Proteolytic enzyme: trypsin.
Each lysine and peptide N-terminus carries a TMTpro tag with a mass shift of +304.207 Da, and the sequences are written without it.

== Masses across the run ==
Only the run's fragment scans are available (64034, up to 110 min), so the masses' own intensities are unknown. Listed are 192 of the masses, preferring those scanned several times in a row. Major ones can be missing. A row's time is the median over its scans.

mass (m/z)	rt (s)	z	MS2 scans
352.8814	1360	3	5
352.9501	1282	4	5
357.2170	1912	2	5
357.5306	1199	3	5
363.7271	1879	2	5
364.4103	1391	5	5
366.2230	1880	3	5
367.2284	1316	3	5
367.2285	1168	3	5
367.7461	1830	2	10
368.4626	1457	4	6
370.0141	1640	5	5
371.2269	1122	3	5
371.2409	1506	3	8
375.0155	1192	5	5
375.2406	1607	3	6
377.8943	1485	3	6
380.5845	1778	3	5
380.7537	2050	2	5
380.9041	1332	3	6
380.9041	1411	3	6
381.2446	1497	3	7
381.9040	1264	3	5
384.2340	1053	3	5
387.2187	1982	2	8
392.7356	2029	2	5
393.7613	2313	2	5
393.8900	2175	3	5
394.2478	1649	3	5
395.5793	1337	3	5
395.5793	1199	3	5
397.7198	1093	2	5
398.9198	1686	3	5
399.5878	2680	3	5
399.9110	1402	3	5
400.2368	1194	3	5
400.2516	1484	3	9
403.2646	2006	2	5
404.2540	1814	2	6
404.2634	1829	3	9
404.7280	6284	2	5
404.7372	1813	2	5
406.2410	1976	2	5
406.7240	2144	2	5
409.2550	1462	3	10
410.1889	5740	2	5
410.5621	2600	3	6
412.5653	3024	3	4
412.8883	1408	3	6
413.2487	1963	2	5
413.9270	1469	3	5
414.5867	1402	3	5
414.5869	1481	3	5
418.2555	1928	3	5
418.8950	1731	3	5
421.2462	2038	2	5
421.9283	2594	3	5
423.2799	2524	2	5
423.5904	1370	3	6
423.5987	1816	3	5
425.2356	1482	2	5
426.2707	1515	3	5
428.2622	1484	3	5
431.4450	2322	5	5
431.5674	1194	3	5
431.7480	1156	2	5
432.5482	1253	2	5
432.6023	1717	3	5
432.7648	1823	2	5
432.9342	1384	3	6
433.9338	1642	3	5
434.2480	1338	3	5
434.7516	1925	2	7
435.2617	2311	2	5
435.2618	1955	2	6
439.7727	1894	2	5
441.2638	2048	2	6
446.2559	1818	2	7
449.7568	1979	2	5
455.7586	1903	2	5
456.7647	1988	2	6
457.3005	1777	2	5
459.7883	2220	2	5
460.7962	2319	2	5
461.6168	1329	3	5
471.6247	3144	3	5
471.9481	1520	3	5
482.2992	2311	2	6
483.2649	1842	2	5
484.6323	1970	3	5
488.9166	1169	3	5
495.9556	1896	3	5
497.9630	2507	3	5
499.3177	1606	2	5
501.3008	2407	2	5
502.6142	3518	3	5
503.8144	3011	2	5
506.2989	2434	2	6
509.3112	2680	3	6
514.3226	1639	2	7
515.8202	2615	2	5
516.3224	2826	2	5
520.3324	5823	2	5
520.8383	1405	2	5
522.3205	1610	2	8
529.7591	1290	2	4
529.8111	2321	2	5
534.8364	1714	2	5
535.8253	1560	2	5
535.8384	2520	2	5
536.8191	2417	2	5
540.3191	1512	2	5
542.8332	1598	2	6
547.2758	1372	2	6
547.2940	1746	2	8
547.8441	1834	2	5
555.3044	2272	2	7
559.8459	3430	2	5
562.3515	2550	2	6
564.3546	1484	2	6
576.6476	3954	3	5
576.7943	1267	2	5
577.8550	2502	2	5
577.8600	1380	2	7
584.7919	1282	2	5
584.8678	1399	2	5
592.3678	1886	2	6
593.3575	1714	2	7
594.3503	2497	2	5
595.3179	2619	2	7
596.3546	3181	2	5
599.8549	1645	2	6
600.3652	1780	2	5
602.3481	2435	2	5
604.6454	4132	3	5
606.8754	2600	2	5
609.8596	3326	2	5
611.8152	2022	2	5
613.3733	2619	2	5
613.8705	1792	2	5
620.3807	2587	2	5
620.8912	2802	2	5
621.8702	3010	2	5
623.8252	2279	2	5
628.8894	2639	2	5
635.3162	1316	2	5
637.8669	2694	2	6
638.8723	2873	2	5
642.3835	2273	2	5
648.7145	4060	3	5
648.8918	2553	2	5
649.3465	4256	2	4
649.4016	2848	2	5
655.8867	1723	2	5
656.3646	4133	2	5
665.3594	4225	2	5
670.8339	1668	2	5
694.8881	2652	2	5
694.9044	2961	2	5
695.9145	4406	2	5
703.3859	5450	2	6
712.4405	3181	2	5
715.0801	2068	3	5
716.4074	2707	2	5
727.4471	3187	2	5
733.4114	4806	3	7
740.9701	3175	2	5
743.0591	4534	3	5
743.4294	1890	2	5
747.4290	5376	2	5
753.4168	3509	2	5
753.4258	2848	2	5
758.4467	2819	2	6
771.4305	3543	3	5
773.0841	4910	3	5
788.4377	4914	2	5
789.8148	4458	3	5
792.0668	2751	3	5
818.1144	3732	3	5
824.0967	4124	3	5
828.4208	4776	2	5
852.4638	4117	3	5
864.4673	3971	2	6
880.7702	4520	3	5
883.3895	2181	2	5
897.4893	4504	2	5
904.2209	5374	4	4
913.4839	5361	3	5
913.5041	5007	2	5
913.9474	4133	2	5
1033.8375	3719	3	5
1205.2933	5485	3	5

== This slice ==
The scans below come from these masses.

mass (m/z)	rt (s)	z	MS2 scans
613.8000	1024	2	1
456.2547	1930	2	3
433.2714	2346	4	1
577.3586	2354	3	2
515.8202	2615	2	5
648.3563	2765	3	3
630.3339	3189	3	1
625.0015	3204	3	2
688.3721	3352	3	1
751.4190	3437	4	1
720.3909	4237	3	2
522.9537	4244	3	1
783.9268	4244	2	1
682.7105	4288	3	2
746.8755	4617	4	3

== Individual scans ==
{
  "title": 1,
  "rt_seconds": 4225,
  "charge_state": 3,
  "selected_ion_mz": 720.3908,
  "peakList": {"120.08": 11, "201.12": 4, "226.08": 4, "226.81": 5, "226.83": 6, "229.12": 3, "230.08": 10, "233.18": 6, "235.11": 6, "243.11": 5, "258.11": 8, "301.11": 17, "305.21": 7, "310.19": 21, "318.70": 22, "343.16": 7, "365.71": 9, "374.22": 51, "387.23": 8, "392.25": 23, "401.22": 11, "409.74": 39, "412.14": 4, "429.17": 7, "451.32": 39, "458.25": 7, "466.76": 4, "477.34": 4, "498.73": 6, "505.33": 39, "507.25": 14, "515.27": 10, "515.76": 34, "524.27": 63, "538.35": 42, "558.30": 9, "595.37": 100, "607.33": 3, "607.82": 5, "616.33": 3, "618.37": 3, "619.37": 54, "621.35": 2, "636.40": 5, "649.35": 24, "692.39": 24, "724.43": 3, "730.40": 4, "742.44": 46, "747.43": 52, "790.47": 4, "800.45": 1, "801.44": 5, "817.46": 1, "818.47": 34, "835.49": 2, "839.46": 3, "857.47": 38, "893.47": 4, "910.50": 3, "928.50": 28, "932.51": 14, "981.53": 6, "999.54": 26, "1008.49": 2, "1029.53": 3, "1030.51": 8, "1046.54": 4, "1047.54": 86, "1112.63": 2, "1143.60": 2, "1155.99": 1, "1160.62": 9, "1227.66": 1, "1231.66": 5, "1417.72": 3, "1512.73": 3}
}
Peak assignments:
451.32,y1 +K
538.35,y2 +S
595.37,y3 +G
742.44,y4 +F
857.47,y5 +D
928.50,y6 +A
999.54,y7 +A
1112.63,y8 +I
1227.66,y9 +D
392.25,b1 +S
505.33,b2 +L
619.37,b3 +N
747.43,b4 +Q
818.47,b5 +A
932.51,b6 +N
1047.54,b7 +D
1160.62,b8 +I
1231.66,b9 +A
1417.72,b11 +AD
724.43,y4-18
839.46,y5-18
910.50,y6-18
981.53,y7-18
730.40,b4-17
800.45,b5-18
801.44,b5-17
1029.53,b7-18
1030.51,b7-17
1143.60,b8-17
477.34,a2
790.47,a5
201.12,int(DI-28)
229.12,int(DI)
230.08,int(ND)
243.11,int(NQ)
258.11,int(AAD)
301.11,int(AND)
343.16,int(NDI)
429.17,int(QAND)
120.08,imm. F
305.21,tag ion
Candidates, best first:
* SLNQANDIAADFGSK, 99%

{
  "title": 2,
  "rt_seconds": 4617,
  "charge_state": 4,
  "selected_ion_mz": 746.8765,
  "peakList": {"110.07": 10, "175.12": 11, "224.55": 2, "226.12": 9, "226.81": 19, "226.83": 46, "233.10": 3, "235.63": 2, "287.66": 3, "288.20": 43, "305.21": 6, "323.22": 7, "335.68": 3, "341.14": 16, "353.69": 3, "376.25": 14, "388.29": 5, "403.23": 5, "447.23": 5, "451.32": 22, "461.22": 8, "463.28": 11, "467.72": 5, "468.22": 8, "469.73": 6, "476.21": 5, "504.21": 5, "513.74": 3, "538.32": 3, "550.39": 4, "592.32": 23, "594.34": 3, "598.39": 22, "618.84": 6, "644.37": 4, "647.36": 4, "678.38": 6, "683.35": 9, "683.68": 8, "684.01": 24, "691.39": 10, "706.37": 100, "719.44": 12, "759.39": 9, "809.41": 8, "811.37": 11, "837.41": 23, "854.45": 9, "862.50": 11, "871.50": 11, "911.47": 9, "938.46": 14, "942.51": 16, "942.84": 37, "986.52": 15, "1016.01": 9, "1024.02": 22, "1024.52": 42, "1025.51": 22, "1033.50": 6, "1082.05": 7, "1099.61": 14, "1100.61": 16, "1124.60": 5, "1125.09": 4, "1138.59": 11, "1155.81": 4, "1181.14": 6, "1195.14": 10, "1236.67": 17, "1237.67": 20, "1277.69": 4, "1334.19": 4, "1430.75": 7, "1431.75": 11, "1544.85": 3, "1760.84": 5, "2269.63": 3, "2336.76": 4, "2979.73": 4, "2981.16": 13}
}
Peak assignments:
175.12,y1 +R
288.20,y2 +L
403.23,y3 +D
644.37,y5 +QL
871.50,y7 +NL
986.52,y8 +N[Deamidated]
1099.61,y9 +L
1236.67,y10 +H
618.84,y10(2+)
1430.75,y12 +GH
911.47,y15(2+) +DYI
1024.02,y17(2+) +PQ
376.25,b1 +A
463.28,b2 +S
592.32,b3 +E
706.37,b4 +N
837.41,b5 +M
938.46,b6 +T
678.38,a4
809.41,a5
341.14,int(PQD)
504.21,int(PQDY)
110.07,imm. H
305.21,tag ion
1024.52,y17(2+) iso1
1100.61,y9 iso1
1237.67,y10 iso1
1431.75,y12 iso1
Candidates, best first:
* ASENMTPQDYIGHHLN[Deamidated]NLQLDLR, 98%

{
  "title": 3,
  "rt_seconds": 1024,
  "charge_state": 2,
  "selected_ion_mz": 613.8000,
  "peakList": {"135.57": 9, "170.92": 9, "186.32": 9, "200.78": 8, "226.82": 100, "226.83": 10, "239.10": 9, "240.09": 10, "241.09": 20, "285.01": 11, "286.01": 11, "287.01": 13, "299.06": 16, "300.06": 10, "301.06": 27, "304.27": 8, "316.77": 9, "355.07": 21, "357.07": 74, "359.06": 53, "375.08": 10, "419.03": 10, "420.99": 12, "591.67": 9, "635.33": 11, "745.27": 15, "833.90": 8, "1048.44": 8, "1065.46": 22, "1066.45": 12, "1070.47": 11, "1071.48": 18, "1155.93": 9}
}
Peak assignments: -
Candidates, best first: none found

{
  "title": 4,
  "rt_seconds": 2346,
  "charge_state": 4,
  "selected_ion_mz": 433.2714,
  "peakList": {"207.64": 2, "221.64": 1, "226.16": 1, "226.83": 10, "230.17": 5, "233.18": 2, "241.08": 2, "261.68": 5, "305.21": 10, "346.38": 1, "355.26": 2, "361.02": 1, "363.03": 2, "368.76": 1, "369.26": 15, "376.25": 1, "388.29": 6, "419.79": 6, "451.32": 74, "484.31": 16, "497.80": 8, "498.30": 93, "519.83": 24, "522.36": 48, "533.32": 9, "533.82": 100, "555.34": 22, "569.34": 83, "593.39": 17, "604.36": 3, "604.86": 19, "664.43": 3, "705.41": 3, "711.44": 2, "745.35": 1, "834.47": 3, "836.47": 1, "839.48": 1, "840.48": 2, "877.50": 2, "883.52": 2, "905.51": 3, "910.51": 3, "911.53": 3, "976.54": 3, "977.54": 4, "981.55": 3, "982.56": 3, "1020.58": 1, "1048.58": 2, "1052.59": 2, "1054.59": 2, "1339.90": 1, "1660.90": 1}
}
Peak assignments:
451.32,y1 +K
226.16,y1(2+)
522.36,y2 +A
261.68,y2(2+)
593.39,y3 +A
664.43,y4 +A
369.26,b1(2+) +K
498.30,b3(2+) +EE
533.82,b4(2+) +A
569.34,b5(2+) +A
604.86,b6(2+) +A
305.21,tag ion
Candidates, best first:
* KEEAAAAK, 99%

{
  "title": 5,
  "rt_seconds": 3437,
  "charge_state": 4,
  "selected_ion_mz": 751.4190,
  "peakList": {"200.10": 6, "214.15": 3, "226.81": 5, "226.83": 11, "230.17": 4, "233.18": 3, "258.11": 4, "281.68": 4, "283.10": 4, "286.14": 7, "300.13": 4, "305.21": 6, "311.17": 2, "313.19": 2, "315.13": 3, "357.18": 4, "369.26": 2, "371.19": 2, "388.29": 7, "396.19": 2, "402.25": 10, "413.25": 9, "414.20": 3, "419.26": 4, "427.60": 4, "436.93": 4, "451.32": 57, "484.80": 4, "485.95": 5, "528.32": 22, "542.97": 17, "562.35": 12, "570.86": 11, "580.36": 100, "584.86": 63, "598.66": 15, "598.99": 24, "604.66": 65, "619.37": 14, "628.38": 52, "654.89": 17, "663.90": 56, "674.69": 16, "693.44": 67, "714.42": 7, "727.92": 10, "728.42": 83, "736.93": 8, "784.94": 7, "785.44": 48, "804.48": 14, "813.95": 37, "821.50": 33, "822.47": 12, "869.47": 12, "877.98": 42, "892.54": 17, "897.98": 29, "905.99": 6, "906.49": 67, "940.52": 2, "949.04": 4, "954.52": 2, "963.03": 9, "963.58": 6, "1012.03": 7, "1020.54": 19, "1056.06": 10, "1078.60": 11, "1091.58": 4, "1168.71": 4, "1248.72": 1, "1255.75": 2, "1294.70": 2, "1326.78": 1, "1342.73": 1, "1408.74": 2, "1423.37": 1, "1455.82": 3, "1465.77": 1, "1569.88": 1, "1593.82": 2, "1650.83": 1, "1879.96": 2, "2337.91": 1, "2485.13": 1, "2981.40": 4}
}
Peak assignments:
451.32,y1 +K
580.36,y2 +E
693.44,y3 +L
821.50,y4 +Q
892.54,y5 +A
963.58,y6 +A
1078.60,y7 +D
1248.72,y9 +GI
369.26,b1(2+) +K
484.80,b4(2+) +GSS
528.32,b5(2+) +S
1168.71,b6 +I
584.86,b6(2+)
1255.75,b7 +S
628.38,b7(2+)
1326.78,b8 +A
663.90,b8(2+)
1455.82,b9 +E
728.42,b9(2+)
1569.88,b10 +N
785.44,b10(2+)
813.95,b11(2+) +G
877.98,b12(2+) +Q
906.49,b13(2+) +G
963.03,b14(2+) +I
1020.54,b15(2+) +D
1056.06,b16(2+) +A
1091.58,b17(2+) +A
562.35,y2-18
281.68,y2-18(2+)
804.48,y4-17
402.25,y4-18(2+)
619.37,b7-18(2+)
654.89,b8-18(2+)
869.47,b12-17(2+)
897.98,b13-17(2+)
954.52,b14-17(2+)
1012.03,b15-17(2+)
200.10,int(AQ)
258.11,int(DAA)
286.14,int(GID)
300.13,int(NGQ)
313.19,int(AQL)
315.13,int(AEN)
357.18,int(GIDA)
371.19,int(QLE)
414.20,int(QGID)
305.21,tag ion
Candidates, best first:
* KGSSSISAENGQGIDAAQLEK, 99%

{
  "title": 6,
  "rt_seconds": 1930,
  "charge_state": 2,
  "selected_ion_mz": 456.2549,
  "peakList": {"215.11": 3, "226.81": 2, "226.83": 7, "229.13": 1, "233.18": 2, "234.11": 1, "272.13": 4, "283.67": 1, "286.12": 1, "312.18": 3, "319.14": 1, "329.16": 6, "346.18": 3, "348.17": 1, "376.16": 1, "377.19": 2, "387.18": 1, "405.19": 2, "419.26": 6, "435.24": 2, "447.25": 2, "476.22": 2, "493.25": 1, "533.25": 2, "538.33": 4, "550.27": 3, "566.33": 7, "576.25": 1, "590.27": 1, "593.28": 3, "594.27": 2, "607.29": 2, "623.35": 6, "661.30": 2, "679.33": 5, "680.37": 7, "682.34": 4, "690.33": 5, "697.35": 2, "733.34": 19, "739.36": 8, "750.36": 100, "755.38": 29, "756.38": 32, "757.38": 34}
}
Peak assignments:
346.18,y4
493.25,y5 +F
550.27,y6 +G
419.26,b2 +GG
566.33,b3 +F
623.35,b4 +G
680.37,b5 +G
215.11,y2-17
272.13,y3-17
329.16,y4-17
476.22,y5-17
533.25,y6-17
538.33,a3
447.25,precursor-18(2+)
Candidates, best first:
* GGFGGGR, 90%

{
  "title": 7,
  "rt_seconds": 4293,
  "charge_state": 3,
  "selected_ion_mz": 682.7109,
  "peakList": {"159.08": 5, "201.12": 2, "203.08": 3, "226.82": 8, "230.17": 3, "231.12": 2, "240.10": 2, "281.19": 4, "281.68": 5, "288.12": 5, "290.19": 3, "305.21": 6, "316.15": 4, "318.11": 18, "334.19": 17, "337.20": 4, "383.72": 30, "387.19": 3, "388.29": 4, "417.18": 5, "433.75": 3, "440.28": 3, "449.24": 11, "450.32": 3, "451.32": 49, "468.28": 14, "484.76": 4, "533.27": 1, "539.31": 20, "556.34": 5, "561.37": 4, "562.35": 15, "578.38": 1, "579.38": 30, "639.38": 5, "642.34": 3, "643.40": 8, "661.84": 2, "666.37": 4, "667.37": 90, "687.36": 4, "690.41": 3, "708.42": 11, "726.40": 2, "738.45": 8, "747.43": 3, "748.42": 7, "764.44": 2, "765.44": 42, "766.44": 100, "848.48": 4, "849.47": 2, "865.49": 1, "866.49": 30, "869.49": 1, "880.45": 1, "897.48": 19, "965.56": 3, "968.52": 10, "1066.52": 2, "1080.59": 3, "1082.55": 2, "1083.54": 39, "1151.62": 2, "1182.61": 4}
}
Peak assignments:
451.32,y1 +K
579.38,y2 +Q
290.19,y2(2+)
468.28,b1 +Y
539.31,b2 +A
667.37,b3 +Q
766.44,b4 +V
897.48,b5 +M
968.52,b6 +A
1083.54,b7 +D
1182.61,b8 +V
561.37,y2-18
562.35,y2-17
281.68,y2-17(2+)
880.45,b5-17
1066.52,b7-17
440.28,a1
639.38,a3
738.45,a4
869.49,a5
203.08,int(MA)
231.12,int(VM)
318.11,int(MAD)
417.18,int(VMAD)
305.21,tag ion
Candidates, best first:
* YAQVMADVIGDQK, 99%

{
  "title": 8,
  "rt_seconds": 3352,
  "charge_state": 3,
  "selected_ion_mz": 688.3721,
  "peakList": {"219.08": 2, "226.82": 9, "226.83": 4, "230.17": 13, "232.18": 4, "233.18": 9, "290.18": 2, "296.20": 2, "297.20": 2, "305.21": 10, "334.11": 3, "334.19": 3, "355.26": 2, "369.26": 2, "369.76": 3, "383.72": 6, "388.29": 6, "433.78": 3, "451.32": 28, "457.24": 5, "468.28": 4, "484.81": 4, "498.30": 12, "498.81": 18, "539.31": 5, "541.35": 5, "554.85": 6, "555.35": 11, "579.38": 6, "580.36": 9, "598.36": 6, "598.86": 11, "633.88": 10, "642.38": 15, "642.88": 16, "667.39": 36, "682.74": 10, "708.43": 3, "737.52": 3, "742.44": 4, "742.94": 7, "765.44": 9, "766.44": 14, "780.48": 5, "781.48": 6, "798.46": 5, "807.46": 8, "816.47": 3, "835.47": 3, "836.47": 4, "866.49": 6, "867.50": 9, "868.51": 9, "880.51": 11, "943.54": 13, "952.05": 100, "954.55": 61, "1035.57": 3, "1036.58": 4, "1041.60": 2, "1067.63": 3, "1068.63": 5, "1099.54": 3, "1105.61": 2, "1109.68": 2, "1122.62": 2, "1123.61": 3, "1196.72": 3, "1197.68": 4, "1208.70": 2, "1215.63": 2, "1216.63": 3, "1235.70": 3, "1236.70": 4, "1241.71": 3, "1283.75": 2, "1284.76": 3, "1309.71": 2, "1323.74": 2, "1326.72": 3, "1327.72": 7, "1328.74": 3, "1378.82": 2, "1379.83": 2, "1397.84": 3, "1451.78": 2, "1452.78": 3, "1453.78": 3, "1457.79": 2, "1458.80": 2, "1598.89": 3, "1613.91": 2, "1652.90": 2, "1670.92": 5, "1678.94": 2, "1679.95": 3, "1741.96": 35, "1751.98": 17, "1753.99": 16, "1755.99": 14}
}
Peak assignments:
451.32,y1 +K
580.36,y2 +Q[Deamidated]
468.28,b1 +Y
539.31,b2 +A
766.44,b4 +QV
1099.54,b7 +M[Oxidation]AD
305.21,tag ion
Candidates, best first:
* YAQVM[Oxidation]ADVIGDQ[Deamidated]K, 30%
* YAQVM[Oxidation]ADVIGDQK with an M+1 precursor, 5%
* anything else, 65%
The extra dalton could be deamidation or an isotope peak.

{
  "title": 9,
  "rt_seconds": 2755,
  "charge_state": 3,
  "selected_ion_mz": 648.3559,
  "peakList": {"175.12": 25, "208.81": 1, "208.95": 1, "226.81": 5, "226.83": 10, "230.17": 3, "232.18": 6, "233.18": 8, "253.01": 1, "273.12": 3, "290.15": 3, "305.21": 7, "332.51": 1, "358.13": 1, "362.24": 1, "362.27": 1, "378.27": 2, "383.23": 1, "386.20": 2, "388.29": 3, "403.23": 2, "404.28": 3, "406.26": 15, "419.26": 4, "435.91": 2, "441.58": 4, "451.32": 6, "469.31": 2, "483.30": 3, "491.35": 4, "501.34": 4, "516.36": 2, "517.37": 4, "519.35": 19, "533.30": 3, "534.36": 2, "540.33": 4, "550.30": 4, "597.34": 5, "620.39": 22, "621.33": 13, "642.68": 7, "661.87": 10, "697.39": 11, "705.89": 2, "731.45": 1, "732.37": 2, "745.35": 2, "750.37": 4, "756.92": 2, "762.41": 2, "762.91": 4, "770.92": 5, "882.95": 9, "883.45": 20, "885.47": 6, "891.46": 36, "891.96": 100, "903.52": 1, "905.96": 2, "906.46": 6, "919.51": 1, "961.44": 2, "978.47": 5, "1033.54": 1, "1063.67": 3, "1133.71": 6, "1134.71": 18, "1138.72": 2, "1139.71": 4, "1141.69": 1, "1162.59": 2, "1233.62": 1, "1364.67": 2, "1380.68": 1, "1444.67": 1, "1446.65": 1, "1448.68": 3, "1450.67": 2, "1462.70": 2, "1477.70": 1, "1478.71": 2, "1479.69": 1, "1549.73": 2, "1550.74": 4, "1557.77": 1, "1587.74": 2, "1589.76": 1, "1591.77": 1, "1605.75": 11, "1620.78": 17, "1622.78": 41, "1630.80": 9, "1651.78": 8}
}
Peak assignments:
175.12,y1 +R
290.15,y2 +D
403.23,y3 +L
550.30,y4 +F
621.33,y5 +A
750.37,y6 +E
978.47,y8 +NN
705.89,y9(2+) +K
762.91,y10(2+) +N
419.26,b1 +N
533.30,b2 +N
483.30,b3(2+) +K
540.33,b4(2+) +N
597.34,b5(2+) +N
661.87,b6(2+) +E
697.39,b7(2+) +A
770.92,b8(2+) +F
273.12,y2-17
386.20,y3-17
732.37,y6-18
961.44,y8-17
762.41,b8-17(2+)
642.68,precursor-17(3+)
358.13,int(NNE)
305.21,tag ion
Candidates, best first:
* NNKNNEAFLDR, 99%

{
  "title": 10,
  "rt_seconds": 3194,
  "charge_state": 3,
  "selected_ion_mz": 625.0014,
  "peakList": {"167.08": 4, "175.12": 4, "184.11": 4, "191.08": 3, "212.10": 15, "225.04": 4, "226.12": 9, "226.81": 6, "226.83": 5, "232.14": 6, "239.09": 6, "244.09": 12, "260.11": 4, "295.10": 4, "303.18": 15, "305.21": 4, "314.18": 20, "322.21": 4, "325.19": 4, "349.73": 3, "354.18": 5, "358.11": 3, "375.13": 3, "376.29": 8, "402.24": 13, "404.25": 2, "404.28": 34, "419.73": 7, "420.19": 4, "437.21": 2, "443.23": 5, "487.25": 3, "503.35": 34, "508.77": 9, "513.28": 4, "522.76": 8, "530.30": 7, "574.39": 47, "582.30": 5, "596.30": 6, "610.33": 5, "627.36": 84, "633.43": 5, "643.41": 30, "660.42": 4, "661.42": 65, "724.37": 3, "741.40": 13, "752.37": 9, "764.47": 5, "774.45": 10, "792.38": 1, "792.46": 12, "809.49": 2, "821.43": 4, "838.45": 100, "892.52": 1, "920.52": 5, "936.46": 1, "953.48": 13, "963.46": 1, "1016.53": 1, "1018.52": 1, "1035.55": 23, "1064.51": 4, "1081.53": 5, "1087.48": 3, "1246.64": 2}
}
Peak assignments:
175.12,y1 +R
232.14,y2 +G
303.18,y3 +A
402.24,y4 +V
530.30,y5 +Q
627.36,y6 +P
314.18,y6(2+)
741.40,y7 +N
838.45,y8 +P
419.73,y8(2+)
953.48,y9 +D
1081.53,y10 +Q
404.28,b1 +V
503.35,b2 +V
574.39,b3 +A
661.42,b4 +S
792.46,b5 +M
920.52,b6 +Q
1035.55,b7 +D
1246.64,b9 +PN
513.28,y5-17
610.33,y6-17
724.37,y7-17
821.43,y8-17
936.46,y9-17
1064.51,y10-17
643.41,b4-18
774.45,b5-18
1018.52,b7-17
376.29,a1
633.43,a4
764.47,a5
892.52,a6
184.11,int(PN-28)
212.10,int(PN)
226.12,int(PQ)
244.09,int(QD)
260.11,int(MQ)
325.19,int(PQV)
375.13,int(MQD)
437.21,int(PNPQ)
305.21,tag ion
Candidates, best first:
* VVASMQDPNPQVAGR, 99%

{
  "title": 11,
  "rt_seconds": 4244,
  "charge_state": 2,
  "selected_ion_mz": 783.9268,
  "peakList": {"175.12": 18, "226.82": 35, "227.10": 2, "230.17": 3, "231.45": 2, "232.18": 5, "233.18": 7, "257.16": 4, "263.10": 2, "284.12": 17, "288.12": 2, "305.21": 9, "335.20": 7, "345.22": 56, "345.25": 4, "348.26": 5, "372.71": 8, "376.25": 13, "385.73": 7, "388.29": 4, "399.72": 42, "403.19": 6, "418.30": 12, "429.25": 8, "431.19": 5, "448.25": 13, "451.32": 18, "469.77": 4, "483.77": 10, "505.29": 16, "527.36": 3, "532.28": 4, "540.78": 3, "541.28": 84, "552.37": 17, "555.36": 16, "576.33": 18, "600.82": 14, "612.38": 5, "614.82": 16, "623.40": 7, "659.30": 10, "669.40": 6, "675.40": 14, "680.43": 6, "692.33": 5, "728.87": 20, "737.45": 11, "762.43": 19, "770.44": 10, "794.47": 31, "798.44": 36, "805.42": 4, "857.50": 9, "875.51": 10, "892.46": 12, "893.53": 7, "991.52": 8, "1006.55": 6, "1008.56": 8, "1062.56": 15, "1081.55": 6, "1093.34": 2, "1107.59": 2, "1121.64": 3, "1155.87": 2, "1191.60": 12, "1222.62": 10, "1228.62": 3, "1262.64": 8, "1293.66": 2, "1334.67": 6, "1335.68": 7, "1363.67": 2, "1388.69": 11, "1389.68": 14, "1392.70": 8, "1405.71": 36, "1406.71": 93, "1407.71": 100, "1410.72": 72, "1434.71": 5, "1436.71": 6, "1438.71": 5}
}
Peak assignments:
175.12,y1 +R
345.22,y3 +AV
692.33,y6 +MTD
805.42,y7 +I
892.46,y8 +S
991.52,y9 +V
1062.56,y10 +A
1191.60,y11 +E
376.25,b1 +A
505.29,b2 +E
576.33,b3 +A
675.40,b4 +V
762.43,b5 +S
875.51,b6 +I
1006.55,b7 +M
1107.59,b8 +T
1222.62,b9 +D
1293.66,b10 +A
257.16,y2-17
857.50,b6-18
348.26,a1
288.12,int(TDA)
305.21,tag ion
Candidates, best first:
* AEAVSIMTDAVR, 99%

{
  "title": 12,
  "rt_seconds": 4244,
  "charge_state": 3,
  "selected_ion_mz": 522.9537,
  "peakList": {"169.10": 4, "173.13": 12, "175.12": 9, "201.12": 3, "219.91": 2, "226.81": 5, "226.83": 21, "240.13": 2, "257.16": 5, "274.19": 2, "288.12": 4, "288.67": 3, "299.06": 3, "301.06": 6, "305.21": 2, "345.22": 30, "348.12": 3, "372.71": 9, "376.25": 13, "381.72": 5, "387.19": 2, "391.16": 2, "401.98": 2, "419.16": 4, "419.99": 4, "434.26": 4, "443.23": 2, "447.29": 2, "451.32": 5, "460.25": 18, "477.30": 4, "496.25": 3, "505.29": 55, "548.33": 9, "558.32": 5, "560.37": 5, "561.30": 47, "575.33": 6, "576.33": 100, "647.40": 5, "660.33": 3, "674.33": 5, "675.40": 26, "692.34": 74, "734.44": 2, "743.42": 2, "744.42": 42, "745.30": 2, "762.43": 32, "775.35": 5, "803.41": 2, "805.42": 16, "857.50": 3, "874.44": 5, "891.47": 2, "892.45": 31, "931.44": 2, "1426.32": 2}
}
Same neutral mass as scan 11, in a different charge state and at about the same time. Recurring here: scan 11's b3, b4, b5, y1, y3, y6, y7 and y8.
Peak assignments:
175.12,y1 +R
274.19,y2 +V
345.22,y3 +A
460.25,y4 +D
561.30,y5 +T
692.34,y6 +M
805.42,y7 +I
892.45,y8 +S
376.25,b1 +A
505.29,b2 +E
576.33,b3 +A
675.40,b4 +V
762.43,b5 +S
257.16,y2-17
443.23,y4-17
674.33,y6-18
874.44,y8-18
558.32,b3-18
744.42,b5-18
857.50,b6-18
477.30,a2
548.33,a3
647.40,a4
173.13,int(SI-28)
201.12,int(SI)
288.12,int(TDA)
348.12,int(MTD)
419.16,int(MTDA)
305.21,tag ion
Candidates, best first:
* AEAVSIMTDAVR, 99%

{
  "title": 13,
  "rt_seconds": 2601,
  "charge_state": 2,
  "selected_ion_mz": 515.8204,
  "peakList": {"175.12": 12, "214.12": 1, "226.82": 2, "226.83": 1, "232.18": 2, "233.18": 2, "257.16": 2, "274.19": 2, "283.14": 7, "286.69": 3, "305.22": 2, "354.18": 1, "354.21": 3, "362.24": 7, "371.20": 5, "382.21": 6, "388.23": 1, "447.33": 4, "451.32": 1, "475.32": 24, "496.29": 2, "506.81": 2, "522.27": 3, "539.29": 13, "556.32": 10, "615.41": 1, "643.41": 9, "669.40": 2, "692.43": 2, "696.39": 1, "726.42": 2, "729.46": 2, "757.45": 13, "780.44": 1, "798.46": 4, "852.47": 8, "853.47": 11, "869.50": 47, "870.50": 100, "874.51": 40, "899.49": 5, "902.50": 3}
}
Peak assignments:
175.12,y1 +R
274.19,y2 +V
388.23,y3 +N
556.32,y5 +PA
669.40,y6 +L
362.24,b1 +G
475.32,b2 +L
643.41,b4 +PA
757.45,b5 +N
257.16,y2-17
371.20,y3-17
539.29,y5-17
447.33,a2
615.41,a4
729.46,a5
506.81,precursor-18(2+)
283.14,int(PAN)
382.21,int(PANV)
305.22,tag ion
Candidates, best first:
* GLPANVR, 99%

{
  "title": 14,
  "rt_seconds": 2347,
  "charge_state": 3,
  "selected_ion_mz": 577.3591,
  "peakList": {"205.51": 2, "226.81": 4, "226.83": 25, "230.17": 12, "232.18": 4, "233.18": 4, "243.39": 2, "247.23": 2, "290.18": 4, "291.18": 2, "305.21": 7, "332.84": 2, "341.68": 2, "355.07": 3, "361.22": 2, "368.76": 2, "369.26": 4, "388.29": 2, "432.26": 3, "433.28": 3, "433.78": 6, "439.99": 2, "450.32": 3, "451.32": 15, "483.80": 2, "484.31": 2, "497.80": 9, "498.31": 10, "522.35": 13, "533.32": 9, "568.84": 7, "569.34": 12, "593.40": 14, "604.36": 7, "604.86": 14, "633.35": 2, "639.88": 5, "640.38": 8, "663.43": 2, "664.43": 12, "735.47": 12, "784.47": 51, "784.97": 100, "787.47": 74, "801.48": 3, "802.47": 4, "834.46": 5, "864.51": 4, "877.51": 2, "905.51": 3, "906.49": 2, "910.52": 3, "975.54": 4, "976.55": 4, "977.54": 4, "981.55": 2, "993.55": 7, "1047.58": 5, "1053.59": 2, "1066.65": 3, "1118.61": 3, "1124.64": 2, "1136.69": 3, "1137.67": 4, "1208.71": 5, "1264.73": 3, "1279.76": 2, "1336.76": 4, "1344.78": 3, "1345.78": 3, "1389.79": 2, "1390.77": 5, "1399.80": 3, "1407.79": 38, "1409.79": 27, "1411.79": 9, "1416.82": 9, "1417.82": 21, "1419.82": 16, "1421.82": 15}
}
Same neutral mass as scan 4, in a different charge state and at about the same time. The peaks in common include scan 4's b1(2+), b3(2+), b5(2+), b6(2+), y1, y2, y3 and y4.
Peak assignments:
451.32,y1 +K
522.35,y2 +A
593.40,y3 +A
664.43,y4 +A
735.47,y5 +A
864.51,y6 +E
993.55,y7 +E
369.26,b1(2+) +K
433.78,b2(2+) +E
498.31,b3(2+) +E
1066.65,b4 +A
1137.67,b5 +A
569.34,b5(2+)
1208.71,b6 +A
604.86,b6(2+)
1279.76,b7 +A
640.38,b7(2+)
975.54,y7-18
305.21,tag ion
976.55,y7-18 iso1
Candidates, best first:
* KEEAAAAK, 99%

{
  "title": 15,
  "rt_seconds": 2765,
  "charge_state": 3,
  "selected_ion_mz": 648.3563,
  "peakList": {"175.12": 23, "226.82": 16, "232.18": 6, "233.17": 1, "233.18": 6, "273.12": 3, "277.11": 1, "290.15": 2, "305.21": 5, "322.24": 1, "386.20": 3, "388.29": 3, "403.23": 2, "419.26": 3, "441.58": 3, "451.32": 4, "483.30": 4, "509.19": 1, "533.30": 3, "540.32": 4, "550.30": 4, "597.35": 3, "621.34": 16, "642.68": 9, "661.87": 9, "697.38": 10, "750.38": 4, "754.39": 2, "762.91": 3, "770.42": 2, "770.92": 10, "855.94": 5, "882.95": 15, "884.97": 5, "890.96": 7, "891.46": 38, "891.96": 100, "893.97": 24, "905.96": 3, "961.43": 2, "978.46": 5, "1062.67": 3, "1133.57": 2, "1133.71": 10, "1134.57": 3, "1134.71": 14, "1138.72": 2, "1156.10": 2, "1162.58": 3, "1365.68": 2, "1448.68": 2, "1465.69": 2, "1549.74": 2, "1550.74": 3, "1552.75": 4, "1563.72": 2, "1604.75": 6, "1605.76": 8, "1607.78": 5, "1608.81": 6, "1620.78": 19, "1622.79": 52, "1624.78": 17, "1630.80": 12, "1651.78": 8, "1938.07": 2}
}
Same precursor as scan 9 and at about the same time. Shared peaks include scan 9's y1, y2, y3, y4, y5, y6, y8 and y10(2+).
Peak assignments:
175.12,y1 +R
290.15,y2 +D
403.23,y3 +L
550.30,y4 +F
621.34,y5 +A
750.38,y6 +E
978.46,y8 +NN
762.91,y10(2+) +NK
419.26,b1 +N
533.30,b2 +N
483.30,b3(2+) +K
540.32,b4(2+) +N
597.35,b5(2+) +N
661.87,b6(2+) +E
697.38,b7(2+) +A
770.92,b8(2+) +F
884.97,b10(2+) +LD
273.12,y2-17
386.20,y3-17
961.43,y8-17
754.39,y10-17(2+)
642.68,precursor-17(3+)
305.21,tag ion
Candidates, best first:
* NNKNNEAFLDR, 99%

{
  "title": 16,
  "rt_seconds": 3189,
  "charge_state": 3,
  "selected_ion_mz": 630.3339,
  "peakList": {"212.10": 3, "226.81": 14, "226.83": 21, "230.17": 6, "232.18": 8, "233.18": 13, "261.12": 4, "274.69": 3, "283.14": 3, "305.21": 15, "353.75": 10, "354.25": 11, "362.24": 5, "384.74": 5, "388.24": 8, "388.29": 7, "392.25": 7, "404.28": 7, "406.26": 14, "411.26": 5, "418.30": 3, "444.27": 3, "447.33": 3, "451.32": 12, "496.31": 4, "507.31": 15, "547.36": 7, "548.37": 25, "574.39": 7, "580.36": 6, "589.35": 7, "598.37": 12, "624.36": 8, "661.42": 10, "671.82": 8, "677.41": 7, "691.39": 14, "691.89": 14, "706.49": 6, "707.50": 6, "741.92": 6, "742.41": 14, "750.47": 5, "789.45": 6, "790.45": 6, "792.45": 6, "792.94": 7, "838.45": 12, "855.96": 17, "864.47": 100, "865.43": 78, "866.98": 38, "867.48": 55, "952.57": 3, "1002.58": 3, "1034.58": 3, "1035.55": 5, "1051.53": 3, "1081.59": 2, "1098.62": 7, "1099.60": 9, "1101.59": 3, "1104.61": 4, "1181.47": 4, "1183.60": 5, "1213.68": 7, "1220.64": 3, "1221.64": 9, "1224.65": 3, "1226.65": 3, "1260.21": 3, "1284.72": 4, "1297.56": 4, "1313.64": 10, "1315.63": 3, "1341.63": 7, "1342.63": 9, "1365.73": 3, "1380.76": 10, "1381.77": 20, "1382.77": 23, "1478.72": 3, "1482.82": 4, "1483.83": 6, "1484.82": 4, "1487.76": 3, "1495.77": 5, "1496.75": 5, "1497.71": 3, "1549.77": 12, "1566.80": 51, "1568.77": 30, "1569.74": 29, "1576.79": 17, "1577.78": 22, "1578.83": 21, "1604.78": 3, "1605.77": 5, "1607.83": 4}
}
Compared with scan 10, this peptide measures about 16.00 Da heavier. The peaks in common include scan 10's b1, b3, b4 and y8. Moved by the same mass: that scan's b7 to 1051.53.
Peak assignments:
838.45,y8
1315.63,y12
404.28,b1 +V
574.39,b3 +VA
661.42,b4 +S
1051.53,b7 +M[Oxidation]QD
1487.76,b11
790.45,b5-18
305.21,tag ion
Candidates, best first:
* VVASM[Oxidation]QDPNPQVAGR, 85%
* anything else, 15%

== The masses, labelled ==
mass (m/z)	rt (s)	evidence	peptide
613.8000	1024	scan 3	unlabelled
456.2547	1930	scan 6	GGFGGGR
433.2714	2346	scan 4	KEEAAAAK
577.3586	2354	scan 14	KEEAAAAK
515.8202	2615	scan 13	GLPANVR
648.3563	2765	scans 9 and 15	NNKNNEAFLDR
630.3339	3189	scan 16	VVASM[Oxidation]QDPNPQVAGR
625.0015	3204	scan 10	VVASMQDPNPQVAGR
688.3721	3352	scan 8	YAQVM[Oxidation]ADVIGDQ[Deamidated]K (only a guess)
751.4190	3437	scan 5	KGSSSISAENGQGIDAAQLEK
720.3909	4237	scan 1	SLNQANDIAADFGSK
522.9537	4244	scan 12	AEAVSIMTDAVR
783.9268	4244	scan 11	AEAVSIMTDAVR
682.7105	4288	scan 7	YAQVMADVIGDQK
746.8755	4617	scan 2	ASENMTPQDYIGHHLN[Deamidated]NLQLDLR